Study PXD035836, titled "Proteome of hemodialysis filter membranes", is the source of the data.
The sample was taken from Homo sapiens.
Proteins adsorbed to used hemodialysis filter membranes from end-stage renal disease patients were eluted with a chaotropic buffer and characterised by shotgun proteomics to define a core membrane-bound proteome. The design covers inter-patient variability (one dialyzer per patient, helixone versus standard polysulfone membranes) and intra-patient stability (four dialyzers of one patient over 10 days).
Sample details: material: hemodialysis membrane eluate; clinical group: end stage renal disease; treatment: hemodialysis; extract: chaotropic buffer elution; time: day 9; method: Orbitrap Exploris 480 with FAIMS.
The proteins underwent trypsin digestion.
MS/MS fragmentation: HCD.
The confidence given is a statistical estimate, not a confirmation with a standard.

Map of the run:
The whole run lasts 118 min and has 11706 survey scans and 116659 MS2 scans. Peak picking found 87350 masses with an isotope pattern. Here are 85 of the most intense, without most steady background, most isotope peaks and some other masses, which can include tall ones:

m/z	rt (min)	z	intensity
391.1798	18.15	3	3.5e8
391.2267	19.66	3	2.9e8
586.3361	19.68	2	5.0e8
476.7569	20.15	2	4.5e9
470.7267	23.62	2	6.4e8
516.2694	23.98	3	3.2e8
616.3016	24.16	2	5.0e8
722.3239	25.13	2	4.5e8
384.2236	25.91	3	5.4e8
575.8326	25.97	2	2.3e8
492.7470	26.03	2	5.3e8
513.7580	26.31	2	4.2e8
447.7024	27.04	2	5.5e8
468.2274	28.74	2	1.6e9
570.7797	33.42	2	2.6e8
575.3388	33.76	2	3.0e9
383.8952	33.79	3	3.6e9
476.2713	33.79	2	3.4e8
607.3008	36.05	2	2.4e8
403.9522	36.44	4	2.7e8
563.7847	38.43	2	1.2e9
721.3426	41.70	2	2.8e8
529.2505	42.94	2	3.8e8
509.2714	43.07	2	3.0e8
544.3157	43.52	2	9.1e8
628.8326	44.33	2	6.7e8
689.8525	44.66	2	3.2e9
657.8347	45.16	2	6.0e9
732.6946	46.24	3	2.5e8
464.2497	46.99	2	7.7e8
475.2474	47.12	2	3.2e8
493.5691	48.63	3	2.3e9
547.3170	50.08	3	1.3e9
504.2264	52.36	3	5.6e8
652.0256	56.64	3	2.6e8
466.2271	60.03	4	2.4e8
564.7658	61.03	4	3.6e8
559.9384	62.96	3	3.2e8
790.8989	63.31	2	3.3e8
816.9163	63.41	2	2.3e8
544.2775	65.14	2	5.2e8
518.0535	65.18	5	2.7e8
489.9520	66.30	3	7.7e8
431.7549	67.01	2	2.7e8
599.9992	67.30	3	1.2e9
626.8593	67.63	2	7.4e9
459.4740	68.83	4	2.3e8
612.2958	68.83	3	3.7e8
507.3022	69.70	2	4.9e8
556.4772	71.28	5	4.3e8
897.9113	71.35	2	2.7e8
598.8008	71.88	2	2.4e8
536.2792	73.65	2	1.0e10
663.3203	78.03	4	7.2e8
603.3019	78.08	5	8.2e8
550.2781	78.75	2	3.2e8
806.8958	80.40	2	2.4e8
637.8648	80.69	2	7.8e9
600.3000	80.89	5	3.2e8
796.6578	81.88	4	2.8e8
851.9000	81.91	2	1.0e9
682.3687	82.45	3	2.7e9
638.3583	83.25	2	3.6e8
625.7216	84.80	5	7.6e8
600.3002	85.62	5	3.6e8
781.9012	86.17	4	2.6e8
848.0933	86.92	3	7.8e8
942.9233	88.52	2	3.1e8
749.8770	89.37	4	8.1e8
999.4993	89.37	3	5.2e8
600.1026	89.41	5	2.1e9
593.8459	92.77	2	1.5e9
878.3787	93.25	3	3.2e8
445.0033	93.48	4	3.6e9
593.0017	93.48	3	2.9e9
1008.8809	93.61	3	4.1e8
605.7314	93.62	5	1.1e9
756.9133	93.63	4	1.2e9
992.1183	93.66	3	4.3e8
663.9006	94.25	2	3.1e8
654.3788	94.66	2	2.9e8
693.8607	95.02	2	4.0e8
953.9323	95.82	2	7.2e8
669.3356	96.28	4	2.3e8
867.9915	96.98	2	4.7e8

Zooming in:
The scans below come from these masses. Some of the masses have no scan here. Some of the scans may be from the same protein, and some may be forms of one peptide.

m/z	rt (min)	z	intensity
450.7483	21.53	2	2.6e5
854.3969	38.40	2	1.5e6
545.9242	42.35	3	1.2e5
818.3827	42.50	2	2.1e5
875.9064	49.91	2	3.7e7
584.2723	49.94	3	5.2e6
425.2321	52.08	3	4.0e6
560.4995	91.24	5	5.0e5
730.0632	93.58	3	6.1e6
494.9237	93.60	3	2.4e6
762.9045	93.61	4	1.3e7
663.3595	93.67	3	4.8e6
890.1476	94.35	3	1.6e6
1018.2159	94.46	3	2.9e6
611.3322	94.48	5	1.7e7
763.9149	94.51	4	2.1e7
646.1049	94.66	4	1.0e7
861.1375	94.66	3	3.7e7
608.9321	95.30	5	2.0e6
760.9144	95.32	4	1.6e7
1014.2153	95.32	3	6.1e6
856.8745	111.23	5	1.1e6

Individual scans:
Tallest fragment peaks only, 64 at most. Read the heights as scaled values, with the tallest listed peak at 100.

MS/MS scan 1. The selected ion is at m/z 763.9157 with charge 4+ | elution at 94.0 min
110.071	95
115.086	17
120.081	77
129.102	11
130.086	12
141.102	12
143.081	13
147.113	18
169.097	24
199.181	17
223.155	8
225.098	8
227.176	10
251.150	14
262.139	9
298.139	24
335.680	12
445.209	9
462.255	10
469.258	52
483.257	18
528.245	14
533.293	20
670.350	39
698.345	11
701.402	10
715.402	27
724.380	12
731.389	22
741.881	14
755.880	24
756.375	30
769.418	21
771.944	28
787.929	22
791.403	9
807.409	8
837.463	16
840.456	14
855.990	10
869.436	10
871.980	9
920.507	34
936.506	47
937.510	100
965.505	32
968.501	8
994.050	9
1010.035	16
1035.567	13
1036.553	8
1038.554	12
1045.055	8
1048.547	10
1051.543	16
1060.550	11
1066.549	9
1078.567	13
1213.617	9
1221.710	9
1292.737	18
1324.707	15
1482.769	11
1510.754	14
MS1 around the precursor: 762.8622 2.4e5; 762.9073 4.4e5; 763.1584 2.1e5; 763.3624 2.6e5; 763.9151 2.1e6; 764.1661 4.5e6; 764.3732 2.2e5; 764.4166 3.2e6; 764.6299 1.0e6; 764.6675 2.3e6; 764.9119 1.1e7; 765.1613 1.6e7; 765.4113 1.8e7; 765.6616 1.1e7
Peaks accounted for:
937.51: y9
110.07: immonium H
120.08: immonium F
469.26: y9^2+
670.35: y6
920.51: b17^2+
756.38: y14^2+ 13C
771.94: b14^2+
715.40: b13^2+
298.14: PAE internal
755.88: y14^2+
169.10: PA internal
769.42: y7
533.29: y5
1292.74: b12
147.11: y1
199.18: a2
115.09: AA-CO internal
837.46: b7
251.15: HL internal
1510.75: y14
840.46: y8
143.08: AA internal
335.68: y6^2+
130.09: y1-NH3
724.38: b6
141.10: PA-CO internal
129.10: y1-H2O
698.35: y13-H2O^2+
1048.55: y10-H2O
227.18: b2
462.26: y4
855.99: b16^2+
262.14: y2
1066.55: y10
994.05: b18^2+
445.21: PAEF internal
1213.62: y11
1221.71: b11
225.10: SH internal
223.16: HL-CO internal
Sequence: LLSHC(+57.02)LLVTLAAHLPAEFT(+27.99)PAVHASLDK (highly likely, 90%)
From: Hemoglobin subunit alpha (HBA1, P69905) (or a close relative)

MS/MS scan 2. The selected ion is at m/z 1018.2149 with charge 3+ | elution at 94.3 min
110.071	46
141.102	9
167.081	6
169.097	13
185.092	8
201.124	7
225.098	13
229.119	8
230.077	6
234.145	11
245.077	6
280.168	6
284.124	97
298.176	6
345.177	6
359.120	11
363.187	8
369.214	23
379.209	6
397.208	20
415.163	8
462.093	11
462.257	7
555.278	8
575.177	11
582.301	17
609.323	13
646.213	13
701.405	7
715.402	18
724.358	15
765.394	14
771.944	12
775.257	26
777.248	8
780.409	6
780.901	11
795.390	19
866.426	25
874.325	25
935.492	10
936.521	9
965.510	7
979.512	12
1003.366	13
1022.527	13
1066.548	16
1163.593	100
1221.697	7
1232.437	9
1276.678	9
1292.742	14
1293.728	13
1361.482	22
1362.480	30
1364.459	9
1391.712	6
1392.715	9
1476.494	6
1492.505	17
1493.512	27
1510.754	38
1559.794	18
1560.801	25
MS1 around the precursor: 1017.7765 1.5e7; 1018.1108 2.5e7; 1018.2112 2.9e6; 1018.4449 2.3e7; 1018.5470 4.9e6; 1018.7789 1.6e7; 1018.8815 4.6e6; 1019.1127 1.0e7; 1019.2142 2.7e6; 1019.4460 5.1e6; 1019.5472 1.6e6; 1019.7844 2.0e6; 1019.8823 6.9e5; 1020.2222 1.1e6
Peaks accounted for: none made
Sequence: unassigned

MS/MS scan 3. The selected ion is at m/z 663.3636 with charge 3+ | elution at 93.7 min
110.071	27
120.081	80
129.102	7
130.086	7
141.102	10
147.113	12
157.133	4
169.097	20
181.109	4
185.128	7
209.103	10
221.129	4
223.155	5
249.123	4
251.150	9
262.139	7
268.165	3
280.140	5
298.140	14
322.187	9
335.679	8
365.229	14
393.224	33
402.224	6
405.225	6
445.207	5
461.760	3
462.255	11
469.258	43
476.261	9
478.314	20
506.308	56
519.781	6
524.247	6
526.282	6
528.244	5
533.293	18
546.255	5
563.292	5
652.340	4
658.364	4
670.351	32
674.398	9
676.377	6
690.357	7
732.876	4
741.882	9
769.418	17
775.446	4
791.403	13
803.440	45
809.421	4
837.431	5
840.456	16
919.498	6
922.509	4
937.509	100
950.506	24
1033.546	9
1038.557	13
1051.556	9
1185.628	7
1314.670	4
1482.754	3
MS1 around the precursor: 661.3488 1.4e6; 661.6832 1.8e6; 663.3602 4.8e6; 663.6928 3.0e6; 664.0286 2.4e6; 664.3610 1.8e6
Compared with scan 1, the neutral mass is about 1064.56 Da lighter. Shared peaks include that scan's y4, y5, y6, y6^2+, y7, y8, y9 and y9^2+.
Peaks accounted for:
937.51: y9
120.08: immonium F
506.31: b5
803.44: b8
469.26: y9^2+
393.22: b4
670.35: y6
110.07: immonium H
950.51: b9
478.31: a5
169.10: PA internal
533.29: y5
769.42: y7
840.46: y8
365.23: a4
298.14: PAE internal
1038.56: y10
147.11: y1
462.26: y4
209.10: AH internal
141.10: PA-CO internal
741.88: y14^2+
322.19: AHL internal
476.26: PAVHA internal
674.40: b7
251.15: HL internal
1051.56: b10
1033.55: b10-H2O
335.68: y6^2+
262.14: y2
1185.63: y11
130.09: y1-NH3
129.10: y1-H2O
185.13: b2
402.22: b8^2+
519.78: y10^2+
919.50: y9-H2O
405.23: PAVH internal
526.28: b10^2+
445.21: PAEF internal
280.14: AAH internal
546.26: PAEFT internal
563.29: PAVHAS internal
223.16: HL-CO internal
157.13: a2
249.12: FT internal
922.51: a9
221.13: FT-CO internal
181.11: AH-CO internal
732.88: y14-H2O^2+
775.45: a8
652.34: y6-H2O
1314.67: y12
1482.75: y14
268.17: PAV internal
Sequence: LAAHLPAEFTPAVHASLDK (almost certain, 99%)
From: Hemoglobin subunit alpha (HBA1, P69905) (or a close relative)

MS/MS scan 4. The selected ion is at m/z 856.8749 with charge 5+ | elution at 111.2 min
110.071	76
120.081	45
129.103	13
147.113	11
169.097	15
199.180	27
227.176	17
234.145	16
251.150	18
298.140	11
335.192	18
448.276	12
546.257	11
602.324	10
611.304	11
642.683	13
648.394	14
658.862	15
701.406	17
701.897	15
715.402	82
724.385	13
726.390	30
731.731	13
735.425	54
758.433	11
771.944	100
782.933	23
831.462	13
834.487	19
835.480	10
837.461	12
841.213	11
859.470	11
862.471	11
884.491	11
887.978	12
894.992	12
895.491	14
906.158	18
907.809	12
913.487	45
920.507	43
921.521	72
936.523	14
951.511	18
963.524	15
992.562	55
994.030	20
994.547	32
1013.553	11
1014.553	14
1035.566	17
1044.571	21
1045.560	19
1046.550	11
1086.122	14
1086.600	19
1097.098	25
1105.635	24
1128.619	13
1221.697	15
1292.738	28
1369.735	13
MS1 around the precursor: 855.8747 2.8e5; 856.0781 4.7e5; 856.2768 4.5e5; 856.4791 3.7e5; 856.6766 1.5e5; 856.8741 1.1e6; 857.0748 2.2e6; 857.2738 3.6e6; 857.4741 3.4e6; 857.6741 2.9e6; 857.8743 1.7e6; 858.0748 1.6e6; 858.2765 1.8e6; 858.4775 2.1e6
Compared with scan 1, the neutral mass is about 1227.70 Da heavier. The peaks in common include scan 1's b7, b11, b12, b13^2+, b14^2+, b17^2+, b18^2+ and y1. Moved by the same mass, divided by the ion's charge: that scan's y14^2+ to 1369.74 (y26^2+ here).
Peaks accounted for:
771.94: b14^2+
715.40: b13^2+
110.07: immonium H
921.52: y9
992.56: y10
735.43: y7
120.08: immonium F
913.49: y26^3+
920.51: b17^2+
1292.74: b12
199.18: a2
1097.10: y21^2+
1105.64: y11
1044.57: b19^2+
994.03: b18^2+
834.49: y8
251.15: HL internal
335.19: y3
1035.57: b19-H2O^2+
227.18: b2
234.15: y2
169.10: PA internal
1221.70: b11
963.52: y18^2+
895.49: y17^2+ 13C
648.39: y6
936.52: b8
731.73: y21^3+
831.46: b23^3+
1128.62: b21^2+
642.68: y18^3+
724.39: b6
1369.74: y26^2+
129.10: y1-H2O
894.99: y17^2+
837.46: b7
448.28: y4
298.14: PAE internal
546.26: PAEFT internal
859.47: y16^2+
147.11: y1
611.30: b5
Sequence: LLSHC(+57.02)LLVTLAAHLPAEFTPAVHASLDKFLASVSTVLTSK and a sodium ion in place of a proton (+21.982 Da), position not fixed by the fragments (highly likely, 90%)
From: Hemoglobin subunit alpha (HBA1, P69905) (or a close relative)

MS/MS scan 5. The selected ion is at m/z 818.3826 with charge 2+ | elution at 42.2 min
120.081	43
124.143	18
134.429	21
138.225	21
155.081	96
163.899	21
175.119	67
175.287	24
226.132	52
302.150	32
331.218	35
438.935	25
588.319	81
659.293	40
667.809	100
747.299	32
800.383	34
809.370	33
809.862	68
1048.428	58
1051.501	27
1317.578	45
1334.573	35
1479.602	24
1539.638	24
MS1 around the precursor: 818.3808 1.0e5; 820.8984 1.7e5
Peaks accounted for:
667.81: y11^2+
155.08: b2
588.32: y4
809.86: prec-NH3^2+
175.12: y1
1048.43: b10
1317.58: y11-NH3
120.08: immonium F
659.29: y11-NH3^2+
331.22: y2
809.37: prec-H2O^2+
302.15: b3
1051.50: y8
Sequence: PGFPGEYANDQERR (highly likely, 90%)
From: Mannan-binding lectin serine protease 2 (MASP2, O00187)

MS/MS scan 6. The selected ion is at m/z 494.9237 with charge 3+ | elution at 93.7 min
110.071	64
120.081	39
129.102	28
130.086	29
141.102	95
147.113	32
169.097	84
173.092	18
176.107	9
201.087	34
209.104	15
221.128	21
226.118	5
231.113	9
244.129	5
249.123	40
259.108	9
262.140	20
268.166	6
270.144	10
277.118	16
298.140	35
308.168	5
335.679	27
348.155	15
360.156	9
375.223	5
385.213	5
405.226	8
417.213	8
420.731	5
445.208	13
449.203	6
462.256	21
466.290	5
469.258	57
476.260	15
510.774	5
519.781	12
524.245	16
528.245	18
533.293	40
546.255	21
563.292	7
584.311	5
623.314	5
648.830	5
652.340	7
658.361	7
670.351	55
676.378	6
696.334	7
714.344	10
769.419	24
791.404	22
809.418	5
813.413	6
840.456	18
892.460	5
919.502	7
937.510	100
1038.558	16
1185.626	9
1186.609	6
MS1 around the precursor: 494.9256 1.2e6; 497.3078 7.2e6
Relative to scan 3, this peptide measures about 505.32 Da lighter. Shared peaks include scan 3's y6^2+, y7, y8, y9, y9^2+, y10, y10^2+ and y11.
Peaks accounted for:
937.51: y9
141.10: a2
169.10: b2
110.07: immonium H
469.26: y9^2+
670.35: y6
533.29: y5
249.12: FT internal
120.08: immonium F
298.14: b3
201.09: AE internal
147.11: y1
130.09: y1-NH3
129.10: y1-H2O
335.68: y6^2+
769.42: y7
221.13: FT-CO internal
546.26: b5
462.26: y4
262.14: y2
528.25: b5-H2O
173.09: AE-CO internal
840.46: y8
1038.56: y10
277.12: EF internal
209.10: HA internal
476.26: PAVHA internal
348.16: AEF internal
445.21: b4
519.78: y10^2+
714.34: b7
270.14: a3
259.11: EF-H2O internal
1185.63: y11
231.11: FT-H2O internal
405.23: PAVH internal
417.21: a4
696.33: b7-H2O
919.50: y9-H2O
563.29: PAVHAS internal
652.34: y6-H2O
268.17: PAV internal
449.20: AEFT internal
813.41: b8
375.22: y3
648.83: y12-H2O^2+
510.77: y10-H2O^2+
420.73: y8^2+
385.21: y7^2+
244.13: y2-H2O
584.31: y11-H2O^2+
Sequence: PAEFTPAVHASLDK (almost certain, 99%)
From: Hemoglobin subunit alpha (HBA1, P69905) (or a close relative)

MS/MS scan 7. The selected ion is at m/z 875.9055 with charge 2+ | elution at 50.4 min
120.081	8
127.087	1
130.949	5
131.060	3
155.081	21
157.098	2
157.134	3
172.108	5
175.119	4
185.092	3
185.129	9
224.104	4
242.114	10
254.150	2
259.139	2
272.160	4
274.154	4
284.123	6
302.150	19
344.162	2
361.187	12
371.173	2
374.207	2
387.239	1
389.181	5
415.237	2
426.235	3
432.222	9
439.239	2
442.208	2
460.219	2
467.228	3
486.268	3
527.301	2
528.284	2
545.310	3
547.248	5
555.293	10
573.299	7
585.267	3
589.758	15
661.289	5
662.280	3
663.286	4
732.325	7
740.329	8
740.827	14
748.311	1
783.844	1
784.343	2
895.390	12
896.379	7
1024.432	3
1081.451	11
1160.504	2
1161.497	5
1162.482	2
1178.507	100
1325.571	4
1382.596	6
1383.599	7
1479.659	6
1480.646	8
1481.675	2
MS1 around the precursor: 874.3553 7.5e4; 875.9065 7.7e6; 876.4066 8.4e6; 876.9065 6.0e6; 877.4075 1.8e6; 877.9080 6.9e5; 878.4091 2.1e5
Peaks accounted for:
1178.51: y10
155.08: PG internal
302.15: PGF internal
589.76: y10^2+
740.83: y13^2+ 13C
895.39: y7
1081.45: y9
555.29: b6-H2O
242.11: SPG internal
432.22: y3
185.13: b2
740.33: y13^2+
120.08: immonium F
732.33: y6
1383.60: y12 13C
573.30: b6
1479.66: y13
1382.60: y12
284.12: PGE internal
389.18: SPGF internal
547.25: y4
661.29: y5
663.29: y11^2+
175.12: y1
272.16: b3
1325.57: y11
224.10: SPG-H2O internal
545.31: a6
185.09: SP internal
157.13: a2
1024.43: y8
426.24: b5
585.27: PGFPGE internal
784.34: y14^2+ 13C
1160.50: y10-H2O
157.10: SP-CO internal
254.15: b3-H2O
127.09: PG-CO internal
783.84: y14^2+
Sequence: LASPGFPGEYANDQER (almost certain, 99%)
From: Mannan-binding lectin serine protease 2 (MASP2, O00187)

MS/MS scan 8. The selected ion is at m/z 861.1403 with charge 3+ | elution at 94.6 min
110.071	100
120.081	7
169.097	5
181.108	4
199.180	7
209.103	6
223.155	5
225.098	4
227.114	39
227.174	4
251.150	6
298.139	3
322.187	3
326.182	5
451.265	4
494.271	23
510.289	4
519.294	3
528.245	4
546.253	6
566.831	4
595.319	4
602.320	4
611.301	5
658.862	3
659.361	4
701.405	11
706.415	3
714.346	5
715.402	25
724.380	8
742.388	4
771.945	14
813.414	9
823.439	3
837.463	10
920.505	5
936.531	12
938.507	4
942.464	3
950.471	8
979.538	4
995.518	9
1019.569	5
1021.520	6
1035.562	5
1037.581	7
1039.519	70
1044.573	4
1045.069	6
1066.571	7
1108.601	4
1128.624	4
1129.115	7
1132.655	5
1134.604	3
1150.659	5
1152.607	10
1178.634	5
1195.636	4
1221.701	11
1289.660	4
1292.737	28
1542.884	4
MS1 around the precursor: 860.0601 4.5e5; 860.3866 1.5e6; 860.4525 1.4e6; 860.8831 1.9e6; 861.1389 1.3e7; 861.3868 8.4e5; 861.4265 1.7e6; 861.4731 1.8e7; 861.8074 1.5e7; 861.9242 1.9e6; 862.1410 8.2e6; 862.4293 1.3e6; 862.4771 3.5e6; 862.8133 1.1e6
Relative to scan 1, the neutral mass is about 471.23 Da lighter. Shared peaks include scan 1's b2, b6, b7, b11, b12, b13^2+, b14^2+ and b17^2+. Moved by the same mass: that scan's y10 to 595.32 (y6 here), y11 to 742.39 (y7 here), y14 to 1039.52 (y10 here).
Peaks accounted for:
110.07: immonium H
1039.52: y10
227.11: y2
1292.74: b12
715.40: b13^2+
494.27: y5
771.95: b14^2+
936.53: b8
1221.70: b11
1152.61: y11
837.46: b7
724.38: b6
199.18: a2
120.08: immonium F
1037.58: b9
546.25: PAEFT internal
209.10: y2-H2O
251.15: HL internal
1045.07: b19^2+ 13C
611.30: b5
1035.56: b19-H2O^2+
1150.66: b10
326.18: y3
1019.57: b9-H2O
1132.66: b10-H2O
169.10: PA internal
920.51: b17^2+
223.16: HL-CO internal
566.83: b10-H2O^2+
595.32: y6
1289.66: y12
451.27: b4
225.10: SH internal
227.17: b2
1044.57: b19^2+
742.39: y7
1542.88: b14
510.29: b9-H2O^2+
1134.60: y21^2+
519.29: b9^2+
322.19: AHL internal
942.46: y9
298.14: PAE internal
823.44: y16^2+
Sequence: LLSHC(+57.02)LLVTLAAHLPAEFTPAVHA (almost certain, 99%)
From: Hemoglobin subunit alpha (HBA1, P69905) (or a close relative)

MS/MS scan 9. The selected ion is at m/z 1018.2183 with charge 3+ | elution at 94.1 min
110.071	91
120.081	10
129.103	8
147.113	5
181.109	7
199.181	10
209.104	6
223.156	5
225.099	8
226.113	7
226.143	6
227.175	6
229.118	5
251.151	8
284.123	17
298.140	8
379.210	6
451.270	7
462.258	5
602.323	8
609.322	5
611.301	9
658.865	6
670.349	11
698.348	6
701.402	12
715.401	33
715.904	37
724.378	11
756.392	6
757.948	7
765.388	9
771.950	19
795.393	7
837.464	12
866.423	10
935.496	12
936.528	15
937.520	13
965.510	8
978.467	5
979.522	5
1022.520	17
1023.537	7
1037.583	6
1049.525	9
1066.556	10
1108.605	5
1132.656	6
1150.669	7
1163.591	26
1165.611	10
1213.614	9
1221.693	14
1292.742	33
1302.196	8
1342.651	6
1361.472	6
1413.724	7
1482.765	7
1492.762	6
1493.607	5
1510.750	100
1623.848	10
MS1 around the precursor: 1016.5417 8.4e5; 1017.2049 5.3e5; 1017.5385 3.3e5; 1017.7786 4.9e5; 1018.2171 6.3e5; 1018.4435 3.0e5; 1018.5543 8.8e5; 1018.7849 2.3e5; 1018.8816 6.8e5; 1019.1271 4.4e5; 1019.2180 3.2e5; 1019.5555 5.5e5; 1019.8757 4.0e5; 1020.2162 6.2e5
The same neutral mass as scan 1, in a different charge state and at about the same time. Recurring here: that scan's b14^2+, y1, y4, y6, y9, y10, y11 and y14.
Peaks accounted for:
1510.75: y14
110.07: immonium H
715.90: b13^2+ 13C
715.40: b13^2+
1292.74: b12
771.95: b14^2+
936.53: b8
1221.69: b11
937.52: y9
837.46: b7
724.38: b6
670.35: y6
1066.56: y10
120.08: immonium F
199.18: a2
1623.85: y15
1213.61: y11
1049.53: y10-NH3
611.30: b5
225.10: SH internal
251.15: HL internal
298.14: PAE internal
129.10: y1-H2O
451.27: b4
181.11: AH-CO internal
1413.72: y13
1150.67: b10
209.10: AH internal
1037.58: b9
227.18: b2
1132.66: b10-H2O
1492.76: y14-H2O
379.21: AVHA internal
1342.65: y12
698.35: y13-H2O^2+
223.16: HL-CO internal
462.26: y4
229.12: LD internal
147.11: y1
1108.61: y21^2+
Sequence: LLSHC(+57.02)LLVTLAAHLPAEFT(+27.99)PAVHASLDK (more likely than not, 75%); LLSHC(+57.02)LLVTLAAHLPAEFTPAVHAS(+27.99)LDK (less likely, 10%)
Too few site-determining ions to place the modification firmly.
From: Hemoglobin subunit alpha (HBA1, P69905) (or a close relative)

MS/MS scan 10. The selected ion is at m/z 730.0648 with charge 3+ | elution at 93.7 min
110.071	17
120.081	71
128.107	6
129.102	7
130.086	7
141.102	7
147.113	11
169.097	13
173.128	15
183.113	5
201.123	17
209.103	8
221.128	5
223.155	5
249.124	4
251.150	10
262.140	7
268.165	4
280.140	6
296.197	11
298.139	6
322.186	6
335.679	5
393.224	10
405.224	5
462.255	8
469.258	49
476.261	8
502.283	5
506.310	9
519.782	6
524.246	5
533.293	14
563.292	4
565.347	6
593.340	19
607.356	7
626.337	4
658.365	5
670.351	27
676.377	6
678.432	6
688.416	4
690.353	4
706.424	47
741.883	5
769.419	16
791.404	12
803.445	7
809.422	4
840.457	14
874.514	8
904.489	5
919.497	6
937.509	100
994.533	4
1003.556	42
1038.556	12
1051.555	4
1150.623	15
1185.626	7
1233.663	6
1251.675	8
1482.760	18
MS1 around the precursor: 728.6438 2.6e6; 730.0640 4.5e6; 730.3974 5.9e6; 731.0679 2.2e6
Relative to scan 3, this peptide measures about 200.10 Da heavier. The peaks in common include scan 3's y8, y9, y9^2+, y10, y10^2+, y11, y14 and y14^2+. Moved by the same mass, divided by the ion's charge: that scan's b4 to 593.34 (b6 here), b5 to 706.42 (b7 here), b7 to 874.51 (b9 here), b8 to 1003.56 (b10 here), b8^2+ to 502.28 (b10^2+ here).
Peaks accounted for:
937.51: y9
120.08: immonium F
469.26: y9^2+
706.42: b7
1003.56: b10
670.35: y6
593.34: b6
1482.76: y14
110.07: immonium H
201.12: b2
769.42: y7
1150.62: b11
173.13: a2
533.29: y5
840.46: y8
169.10: PA internal
1038.56: y10
296.20: b3-H2O
147.11: y1
393.22: LAAH internal
251.15: HL internal
476.26: PAVHA internal
874.51: b9
1251.68: b12
462.26: y4
209.10: AH internal
129.10: y1-H2O
262.14: y2
141.10: PA-CO internal
1185.63: y11
130.09: y1-NH3
1233.66: b12-H2O
298.14: PAE internal
678.43: a7
322.19: AHL internal
919.50: y9-H2O
519.78: y10^2+
565.35: a6
280.14: AAH internal
223.16: HL-CO internal
405.22: PAVH internal
221.13: FT-CO internal
183.11: b2-H2O
335.68: y6^2+
502.28: b10^2+
741.88: y14^2+
563.29: PAVHAS internal
626.34: b12^2+
268.17: PAV internal
994.53: y19^2+
688.42: b7-H2O
249.12: FT internal
Sequence: VTLAAHLPAEFTPAVHASLDK (almost certain, 99%)
From: Hemoglobin subunit alpha (HBA1, P69905) (or a close relative)

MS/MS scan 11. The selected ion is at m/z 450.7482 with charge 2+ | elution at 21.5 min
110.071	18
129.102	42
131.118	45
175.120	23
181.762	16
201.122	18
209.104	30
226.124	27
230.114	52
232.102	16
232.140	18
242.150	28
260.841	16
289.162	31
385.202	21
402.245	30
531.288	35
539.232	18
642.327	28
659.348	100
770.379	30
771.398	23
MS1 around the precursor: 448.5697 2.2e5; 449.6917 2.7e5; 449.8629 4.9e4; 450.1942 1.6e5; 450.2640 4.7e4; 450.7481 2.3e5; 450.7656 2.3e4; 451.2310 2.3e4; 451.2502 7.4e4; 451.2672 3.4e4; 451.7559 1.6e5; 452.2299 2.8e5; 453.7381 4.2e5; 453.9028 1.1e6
Peaks accounted for:
659.35: y6
531.29: y5
289.16: y3
770.38: y7-NH3
402.25: y4
642.33: y6-NH3
242.15: b2
175.12: y1
385.20: y7-H2O^2+
232.14: y2
Sequence: LQQELGGR (almost certain, 99%)
From: RUN and FYVE domain-containing protein 1 (RUFY1, Q96T51)

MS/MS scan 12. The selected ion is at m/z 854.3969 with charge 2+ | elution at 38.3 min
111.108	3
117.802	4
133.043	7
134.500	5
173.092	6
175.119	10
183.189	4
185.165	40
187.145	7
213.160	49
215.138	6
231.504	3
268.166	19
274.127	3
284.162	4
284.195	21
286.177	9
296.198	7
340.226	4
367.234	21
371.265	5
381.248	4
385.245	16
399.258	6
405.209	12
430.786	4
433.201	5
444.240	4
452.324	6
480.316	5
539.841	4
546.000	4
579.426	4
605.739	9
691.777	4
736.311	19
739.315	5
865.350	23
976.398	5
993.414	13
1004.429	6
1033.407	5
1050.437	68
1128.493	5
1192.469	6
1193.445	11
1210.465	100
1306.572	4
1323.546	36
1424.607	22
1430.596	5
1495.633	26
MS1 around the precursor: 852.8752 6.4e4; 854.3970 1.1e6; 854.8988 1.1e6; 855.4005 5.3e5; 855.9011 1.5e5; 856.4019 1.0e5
Peaks accounted for:
1210.47: y10
1050.44: y9
213.16: b2
185.17: a2
1323.55: y11
1495.63: y13
865.35: y7
1424.61: y12
284.20: b3
367.23: b4-H2O
736.31: y6
268.17: LAT-H2O internal
385.25: b4
993.41: y8
405.21: y3
1193.45: y10-NH3
175.12: y1
286.18: LAT internal
605.74: y10^2+
187.15: TL-CO internal
133.04: immonium C(cam)
215.14: TL internal
173.09: AT internal
399.26: LATL internal
480.32: b5-H2O
1033.41: y9-NH3
739.32: y13-H2O^2+
Sequence: VLATLC(+57.02)GQES(+27.99)TDTER (about even, 50%); VLATLC(+57.02)GQEST(+27.99)DTER (less likely, 30%); VLATLC(+57.02)GQESTDT(+27.99)ER (less likely, 5%)
Too few site-determining ions to place the modification firmly.
From: Mannan-binding lectin serine protease 2 (MASP2, O00187)

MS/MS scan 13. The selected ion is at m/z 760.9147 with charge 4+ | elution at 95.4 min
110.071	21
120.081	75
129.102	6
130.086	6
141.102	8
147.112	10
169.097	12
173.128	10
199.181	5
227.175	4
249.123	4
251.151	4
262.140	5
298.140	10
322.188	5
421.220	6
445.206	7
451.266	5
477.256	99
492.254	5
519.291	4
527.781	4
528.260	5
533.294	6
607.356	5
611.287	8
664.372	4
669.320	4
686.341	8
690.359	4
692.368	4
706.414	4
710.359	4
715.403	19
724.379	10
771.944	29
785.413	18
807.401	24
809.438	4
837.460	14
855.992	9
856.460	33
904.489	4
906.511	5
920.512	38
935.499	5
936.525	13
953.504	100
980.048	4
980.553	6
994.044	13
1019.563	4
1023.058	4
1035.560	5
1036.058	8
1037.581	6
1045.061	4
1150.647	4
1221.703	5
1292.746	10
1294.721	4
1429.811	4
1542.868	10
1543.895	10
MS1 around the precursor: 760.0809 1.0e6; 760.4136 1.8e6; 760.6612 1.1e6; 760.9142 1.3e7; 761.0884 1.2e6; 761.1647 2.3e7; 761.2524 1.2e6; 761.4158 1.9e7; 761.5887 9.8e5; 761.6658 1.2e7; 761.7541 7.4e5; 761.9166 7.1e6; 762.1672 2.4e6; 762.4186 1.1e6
Compared with scan 1, the neutral mass is about 12.00 Da lighter. The peaks in common include scan 1's b13^2+, b14^2+, b16^2+, b17^2+, b18^2+, y1, y2 and y5.
Peaks accounted for:
953.50: y9
477.26: y9^2+
120.08: immonium F
920.51: b17^2+
856.46: y8
771.94: b14^2+
110.07: immonium H
715.40: b13^2+
785.41: y7
837.46: b7
994.04: b18^2+
936.53: b8
169.10: PA internal
298.14: PAE internal
724.38: b6
147.11: y1
1292.75: b12
1542.87: b14
855.99: b16^2+
611.29: b5
1036.06: b19-H2O^2+ 13C
686.34: y6
141.10: PA-CO internal
445.21: PAEF internal
129.10: y1-H2O
533.29: y5
130.09: y1-NH3
1037.58: b9
421.22: PAVH(+15.99) internal
262.14: y2
935.50: y9-H2O
451.27: b4
322.19: AHL internal
1221.70: b11
492.25: PAVH(+15.99)A internal
1035.56: b19-H2O^2+
199.18: a2
251.15: HL internal
1429.81: b13
1019.56: b9-H2O
527.78: y10^2+
519.29: b9^2+
1150.65: b10
249.12: FT internal
669.32: y6-NH3
227.18: b2
Sequence: LLSHC(+57.02)LLVTLAAHLPAEFTPAVH(+15.99)ASLDK (highly likely, 90%)
From: Hemoglobin subunit alpha (HBA1, P69905) (or a close relative)

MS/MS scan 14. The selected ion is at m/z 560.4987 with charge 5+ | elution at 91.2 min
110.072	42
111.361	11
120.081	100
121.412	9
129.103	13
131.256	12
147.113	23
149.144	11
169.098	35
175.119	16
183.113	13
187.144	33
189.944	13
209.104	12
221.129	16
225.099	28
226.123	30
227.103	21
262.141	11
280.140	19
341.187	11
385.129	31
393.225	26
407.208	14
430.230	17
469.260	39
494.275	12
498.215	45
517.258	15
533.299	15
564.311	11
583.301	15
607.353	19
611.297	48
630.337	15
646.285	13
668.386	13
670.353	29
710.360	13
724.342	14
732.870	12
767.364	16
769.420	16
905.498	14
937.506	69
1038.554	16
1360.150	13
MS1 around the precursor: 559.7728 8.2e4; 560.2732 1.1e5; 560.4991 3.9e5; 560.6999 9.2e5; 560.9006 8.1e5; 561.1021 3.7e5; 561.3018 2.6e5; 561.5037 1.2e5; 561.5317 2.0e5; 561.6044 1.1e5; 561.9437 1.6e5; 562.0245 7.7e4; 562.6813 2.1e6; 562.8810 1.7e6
Relative to scan 10, this peptide measures about 610.28 Da heavier. Shared peaks include that scan's y1, y2, y5, y6, y7, y9, y9^2+ and y10.
Peaks accounted for:
120.08: immonium F
937.51: y9
611.30: b5
498.22: b4
110.07: immonium H
469.26: y9^2+
169.10: PA internal
385.13: b3
670.35: y6
225.10: b2
393.23: LAAH internal
147.11: y1
280.14: AAH internal
769.42: y7
1038.55: y10
583.30: a5
533.30: y5
710.36: b6
129.10: y1-H2O
732.87: y14-H2O^2+
209.10: AH internal
262.14: y2
Sequence: SHC(+57.02)LLVTLAAHLPAEFTPAVHASLDK (highly likely, 90%)
From: Hemoglobin subunit alpha (HBA1, P69905) (or a close relative)

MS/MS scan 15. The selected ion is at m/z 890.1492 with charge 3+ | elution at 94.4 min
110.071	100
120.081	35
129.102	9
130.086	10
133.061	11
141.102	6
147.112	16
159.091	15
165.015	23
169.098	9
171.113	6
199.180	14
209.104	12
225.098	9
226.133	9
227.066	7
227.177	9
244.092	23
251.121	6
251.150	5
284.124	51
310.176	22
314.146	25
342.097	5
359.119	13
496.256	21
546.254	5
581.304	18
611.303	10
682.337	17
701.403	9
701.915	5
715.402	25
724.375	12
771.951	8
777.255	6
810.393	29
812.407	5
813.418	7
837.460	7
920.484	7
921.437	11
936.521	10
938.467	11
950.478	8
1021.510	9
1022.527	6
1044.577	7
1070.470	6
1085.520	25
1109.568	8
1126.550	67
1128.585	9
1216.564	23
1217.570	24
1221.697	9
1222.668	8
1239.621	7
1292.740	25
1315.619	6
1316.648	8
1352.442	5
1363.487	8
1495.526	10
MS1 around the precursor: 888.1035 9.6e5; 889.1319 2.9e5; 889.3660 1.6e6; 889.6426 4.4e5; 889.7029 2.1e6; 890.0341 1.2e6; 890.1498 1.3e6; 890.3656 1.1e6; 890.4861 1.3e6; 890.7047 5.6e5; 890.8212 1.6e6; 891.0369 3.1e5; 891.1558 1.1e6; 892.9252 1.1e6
Relative to scan 8, the neutral mass is about 87.03 Da heavier. Shared peaks include that scan's b6, b7, b8, b11, b12, b13^2+, b14^2+ and b19^2+. Shifted by that mass: that scan's y2 to 314.15 (y3 here), y5 to 581.30 (y6 here), y10 to 1126.55 (y11 here), y11 to 1239.62 (y12 here).
Peaks accounted for:
110.07: immonium H
1126.55: y11
120.08: immonium F
1292.74: b12
715.40: b13^2+
314.15: y3
581.30: y6
199.18: a2
724.38: b6
209.10: AH internal
936.52: b8
611.30: b5
169.10: PA internal
1221.70: b11
227.18: b2
225.10: SH internal
226.13: b4^2+
771.95: b14^2+
1109.57: y21^2+
837.46: b7
1239.62: y12
1044.58: b19^2+
171.11: AV internal
141.10: PA-CO internal
546.25: PAEFT internal
251.15: HL internal
Sequence: LLSHC(+57.02)LLVTLAAHLPAEFTPAVHAS (almost certain, 99%)
From: Hemoglobin subunit alpha (HBA1, P69905) (or a close relative)

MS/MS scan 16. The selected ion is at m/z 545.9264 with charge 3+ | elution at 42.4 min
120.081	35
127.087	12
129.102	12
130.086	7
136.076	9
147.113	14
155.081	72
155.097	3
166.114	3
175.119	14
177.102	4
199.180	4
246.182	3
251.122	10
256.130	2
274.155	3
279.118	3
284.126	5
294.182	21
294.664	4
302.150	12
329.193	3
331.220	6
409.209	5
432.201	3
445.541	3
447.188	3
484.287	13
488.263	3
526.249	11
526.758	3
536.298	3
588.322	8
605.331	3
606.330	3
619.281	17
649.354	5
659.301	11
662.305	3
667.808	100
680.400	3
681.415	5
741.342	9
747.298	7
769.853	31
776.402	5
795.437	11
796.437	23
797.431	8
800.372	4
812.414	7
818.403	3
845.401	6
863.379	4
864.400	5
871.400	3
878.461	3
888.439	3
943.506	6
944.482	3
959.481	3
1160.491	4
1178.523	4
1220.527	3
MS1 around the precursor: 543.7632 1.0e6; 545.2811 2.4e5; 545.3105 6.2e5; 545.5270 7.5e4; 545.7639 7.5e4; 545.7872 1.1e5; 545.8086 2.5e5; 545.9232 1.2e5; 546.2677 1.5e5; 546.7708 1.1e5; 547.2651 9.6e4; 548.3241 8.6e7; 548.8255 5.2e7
Same neutral mass as scan 5, at another charge and at about the same time. Recurring here: scan 5's b2, b3, y1, y2, y4 and y11^2+.
Peaks accounted for:
667.81: y11^2+
155.08: b2
120.08: immonium F
769.85: y13^2+
619.28: y10^2+
175.12: y1
302.15: b3
127.09: a2
659.30: y11-NH3^2+
526.25: y8^2+
741.34: y12^2+
136.08: immonium Y
588.32: y4
331.22: y2
284.13: PGE internal
294.66: y4^2+
800.37: y6-NH3
274.16: a3
447.19: PGEY internal
166.11: y2^2+
1220.53: y10-NH3
871.40: y7-NH3
445.54: y11^3+
Sequence: PGFPGEYANDQERR (almost certain, 99%)
From: Mannan-binding lectin serine protease 2 (MASP2, O00187)

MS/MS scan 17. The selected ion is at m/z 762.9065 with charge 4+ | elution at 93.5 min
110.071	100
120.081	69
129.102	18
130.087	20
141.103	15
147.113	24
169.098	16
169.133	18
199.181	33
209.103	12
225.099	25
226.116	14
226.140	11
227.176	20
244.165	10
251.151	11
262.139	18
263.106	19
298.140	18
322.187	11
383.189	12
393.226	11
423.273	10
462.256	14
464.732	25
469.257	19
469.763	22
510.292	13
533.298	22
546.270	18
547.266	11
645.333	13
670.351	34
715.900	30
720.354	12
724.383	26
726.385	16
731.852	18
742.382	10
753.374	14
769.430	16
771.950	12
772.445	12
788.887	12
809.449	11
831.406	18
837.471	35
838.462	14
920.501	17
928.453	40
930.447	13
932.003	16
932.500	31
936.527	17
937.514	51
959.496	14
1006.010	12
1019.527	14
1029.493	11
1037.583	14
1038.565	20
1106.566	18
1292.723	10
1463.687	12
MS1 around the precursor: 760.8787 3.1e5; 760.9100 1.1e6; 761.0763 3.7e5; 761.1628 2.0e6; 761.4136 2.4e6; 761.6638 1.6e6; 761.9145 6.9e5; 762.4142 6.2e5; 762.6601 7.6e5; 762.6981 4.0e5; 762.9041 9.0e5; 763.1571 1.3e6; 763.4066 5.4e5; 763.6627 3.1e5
Compared with scan 1, this peptide measures about 4.04 Da lighter. Recurring here: scan 1's y1, y2, y4, y5, y6, y7, y9 and y9^2+.
Peaks accounted for:
110.07: immonium H
120.08: immonium F
937.51: y9
837.47: b7
670.35: y6
199.18: a2
932.50: b17^2+
724.38: b6
225.10: SH internal
147.11: y1
533.30: y5
130.09: y1-NH3
227.18: b2
1038.57: y10
469.26: y9^2+
262.14: y2
1106.57: y21^2+
129.10: y1-H2O
920.50: y9-NH3
936.53: b8
169.10: PA internal
769.43: y7
141.10: PA-CO internal
462.26: y4
1037.58: b9
510.29: b9-H2O^2+
1006.01: b18^2+
209.10: AH internal
771.95: b14^2+
226.14: b4^2+
251.15: HL internal
322.19: AHL internal
393.23: LAAH internal
1292.72: b12
Sequence: LLSHC(+57.02)LLVTLAAHLPAEFTPAVHASLDK and an aluminium ion in place of three protons (+23.958 Da), position not fixed by the fragments (highly likely, 90%)
From: Hemoglobin subunit alpha (HBA1, P69905) (or a close relative)

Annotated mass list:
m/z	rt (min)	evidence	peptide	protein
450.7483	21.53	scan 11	LQQELGGR	RUFY1
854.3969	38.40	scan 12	VLATLC(+57.02)GQES(+27.99)TDTER (site uncertain)	MASP2
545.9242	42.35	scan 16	PGFPGEYANDQERR	MASP2
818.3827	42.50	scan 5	PGFPGEYANDQERR	MASP2
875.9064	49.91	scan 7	LASPGFPGEYANDQER	MASP2
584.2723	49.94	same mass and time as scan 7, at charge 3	LASPGFPGEYANDQER	MASP2
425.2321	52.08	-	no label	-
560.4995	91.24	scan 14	SHC(+57.02)LLVTLAAHLPAEFTPAVHASLDK	HBA1 (or a close relative)
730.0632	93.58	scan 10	VTLAAHLPAEFTPAVHASLDK	HBA1 (or a close relative)
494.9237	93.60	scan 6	PAEFTPAVHASLDK	HBA1 (or a close relative)
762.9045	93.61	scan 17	LLSHC(+57.02)LLVTLAAHLPAEFTPAVHASLDK, carrying an aluminium ion in place of three protons (+23.958 Da) at an undetermined site	HBA1 (or a close relative)
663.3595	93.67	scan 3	LAAHLPAEFTPAVHASLDK	HBA1 (or a close relative)
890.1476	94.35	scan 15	LLSHC(+57.02)LLVTLAAHLPAEFTPAVHAS	HBA1 (or a close relative)
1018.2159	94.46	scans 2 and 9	LLSHC(+57.02)LLVTLAAHLPAEFT(+27.99)PAVHASLDK (site uncertain)	HBA1 (or a close relative)
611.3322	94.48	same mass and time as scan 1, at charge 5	LLSHC(+57.02)LLVTLAAHLPAEFT(+27.99)PAVHASLDK	HBA1 (or a close relative)
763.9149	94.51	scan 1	LLSHC(+57.02)LLVTLAAHLPAEFT(+27.99)PAVHASLDK	HBA1 (or a close relative)
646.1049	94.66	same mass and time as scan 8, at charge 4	LLSHC(+57.02)LLVTLAAHLPAEFTPAVHA	HBA1 (or a close relative)
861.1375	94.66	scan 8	LLSHC(+57.02)LLVTLAAHLPAEFTPAVHA	HBA1 (or a close relative)
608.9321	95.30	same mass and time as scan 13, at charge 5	LLSHC(+57.02)LLVTLAAHLPAEFTPAVH(+15.99)ASLDK	HBA1 (or a close relative)
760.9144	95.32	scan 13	LLSHC(+57.02)LLVTLAAHLPAEFTPAVH(+15.99)ASLDK	HBA1 (or a close relative)
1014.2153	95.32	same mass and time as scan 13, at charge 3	LLSHC(+57.02)LLVTLAAHLPAEFTPAVH(+15.99)ASLDK	HBA1 (or a close relative)
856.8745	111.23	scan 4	LLSHC(+57.02)LLVTLAAHLPAEFTPAVHASLDKFLASVSTVLTSK, carrying a sodium ion in place of a proton (+21.982 Da) at an undetermined site	HBA1 (or a close relative)

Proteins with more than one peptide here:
- Scans 1, 3, 4, 6, 8, 9, 10, 13, 14, 15 and 17: 8 peptides of Hemoglobin subunit alpha (HBA1, P69905). These scans cover residues 101-140 of its 142 residues.
- Scans 5, 7, 12 and 16: 3 peptides of Mannan-binding lectin serine protease 2 (MASP2, O00187). These scans cover residues 30-46 and 85-99 of its 686 residues.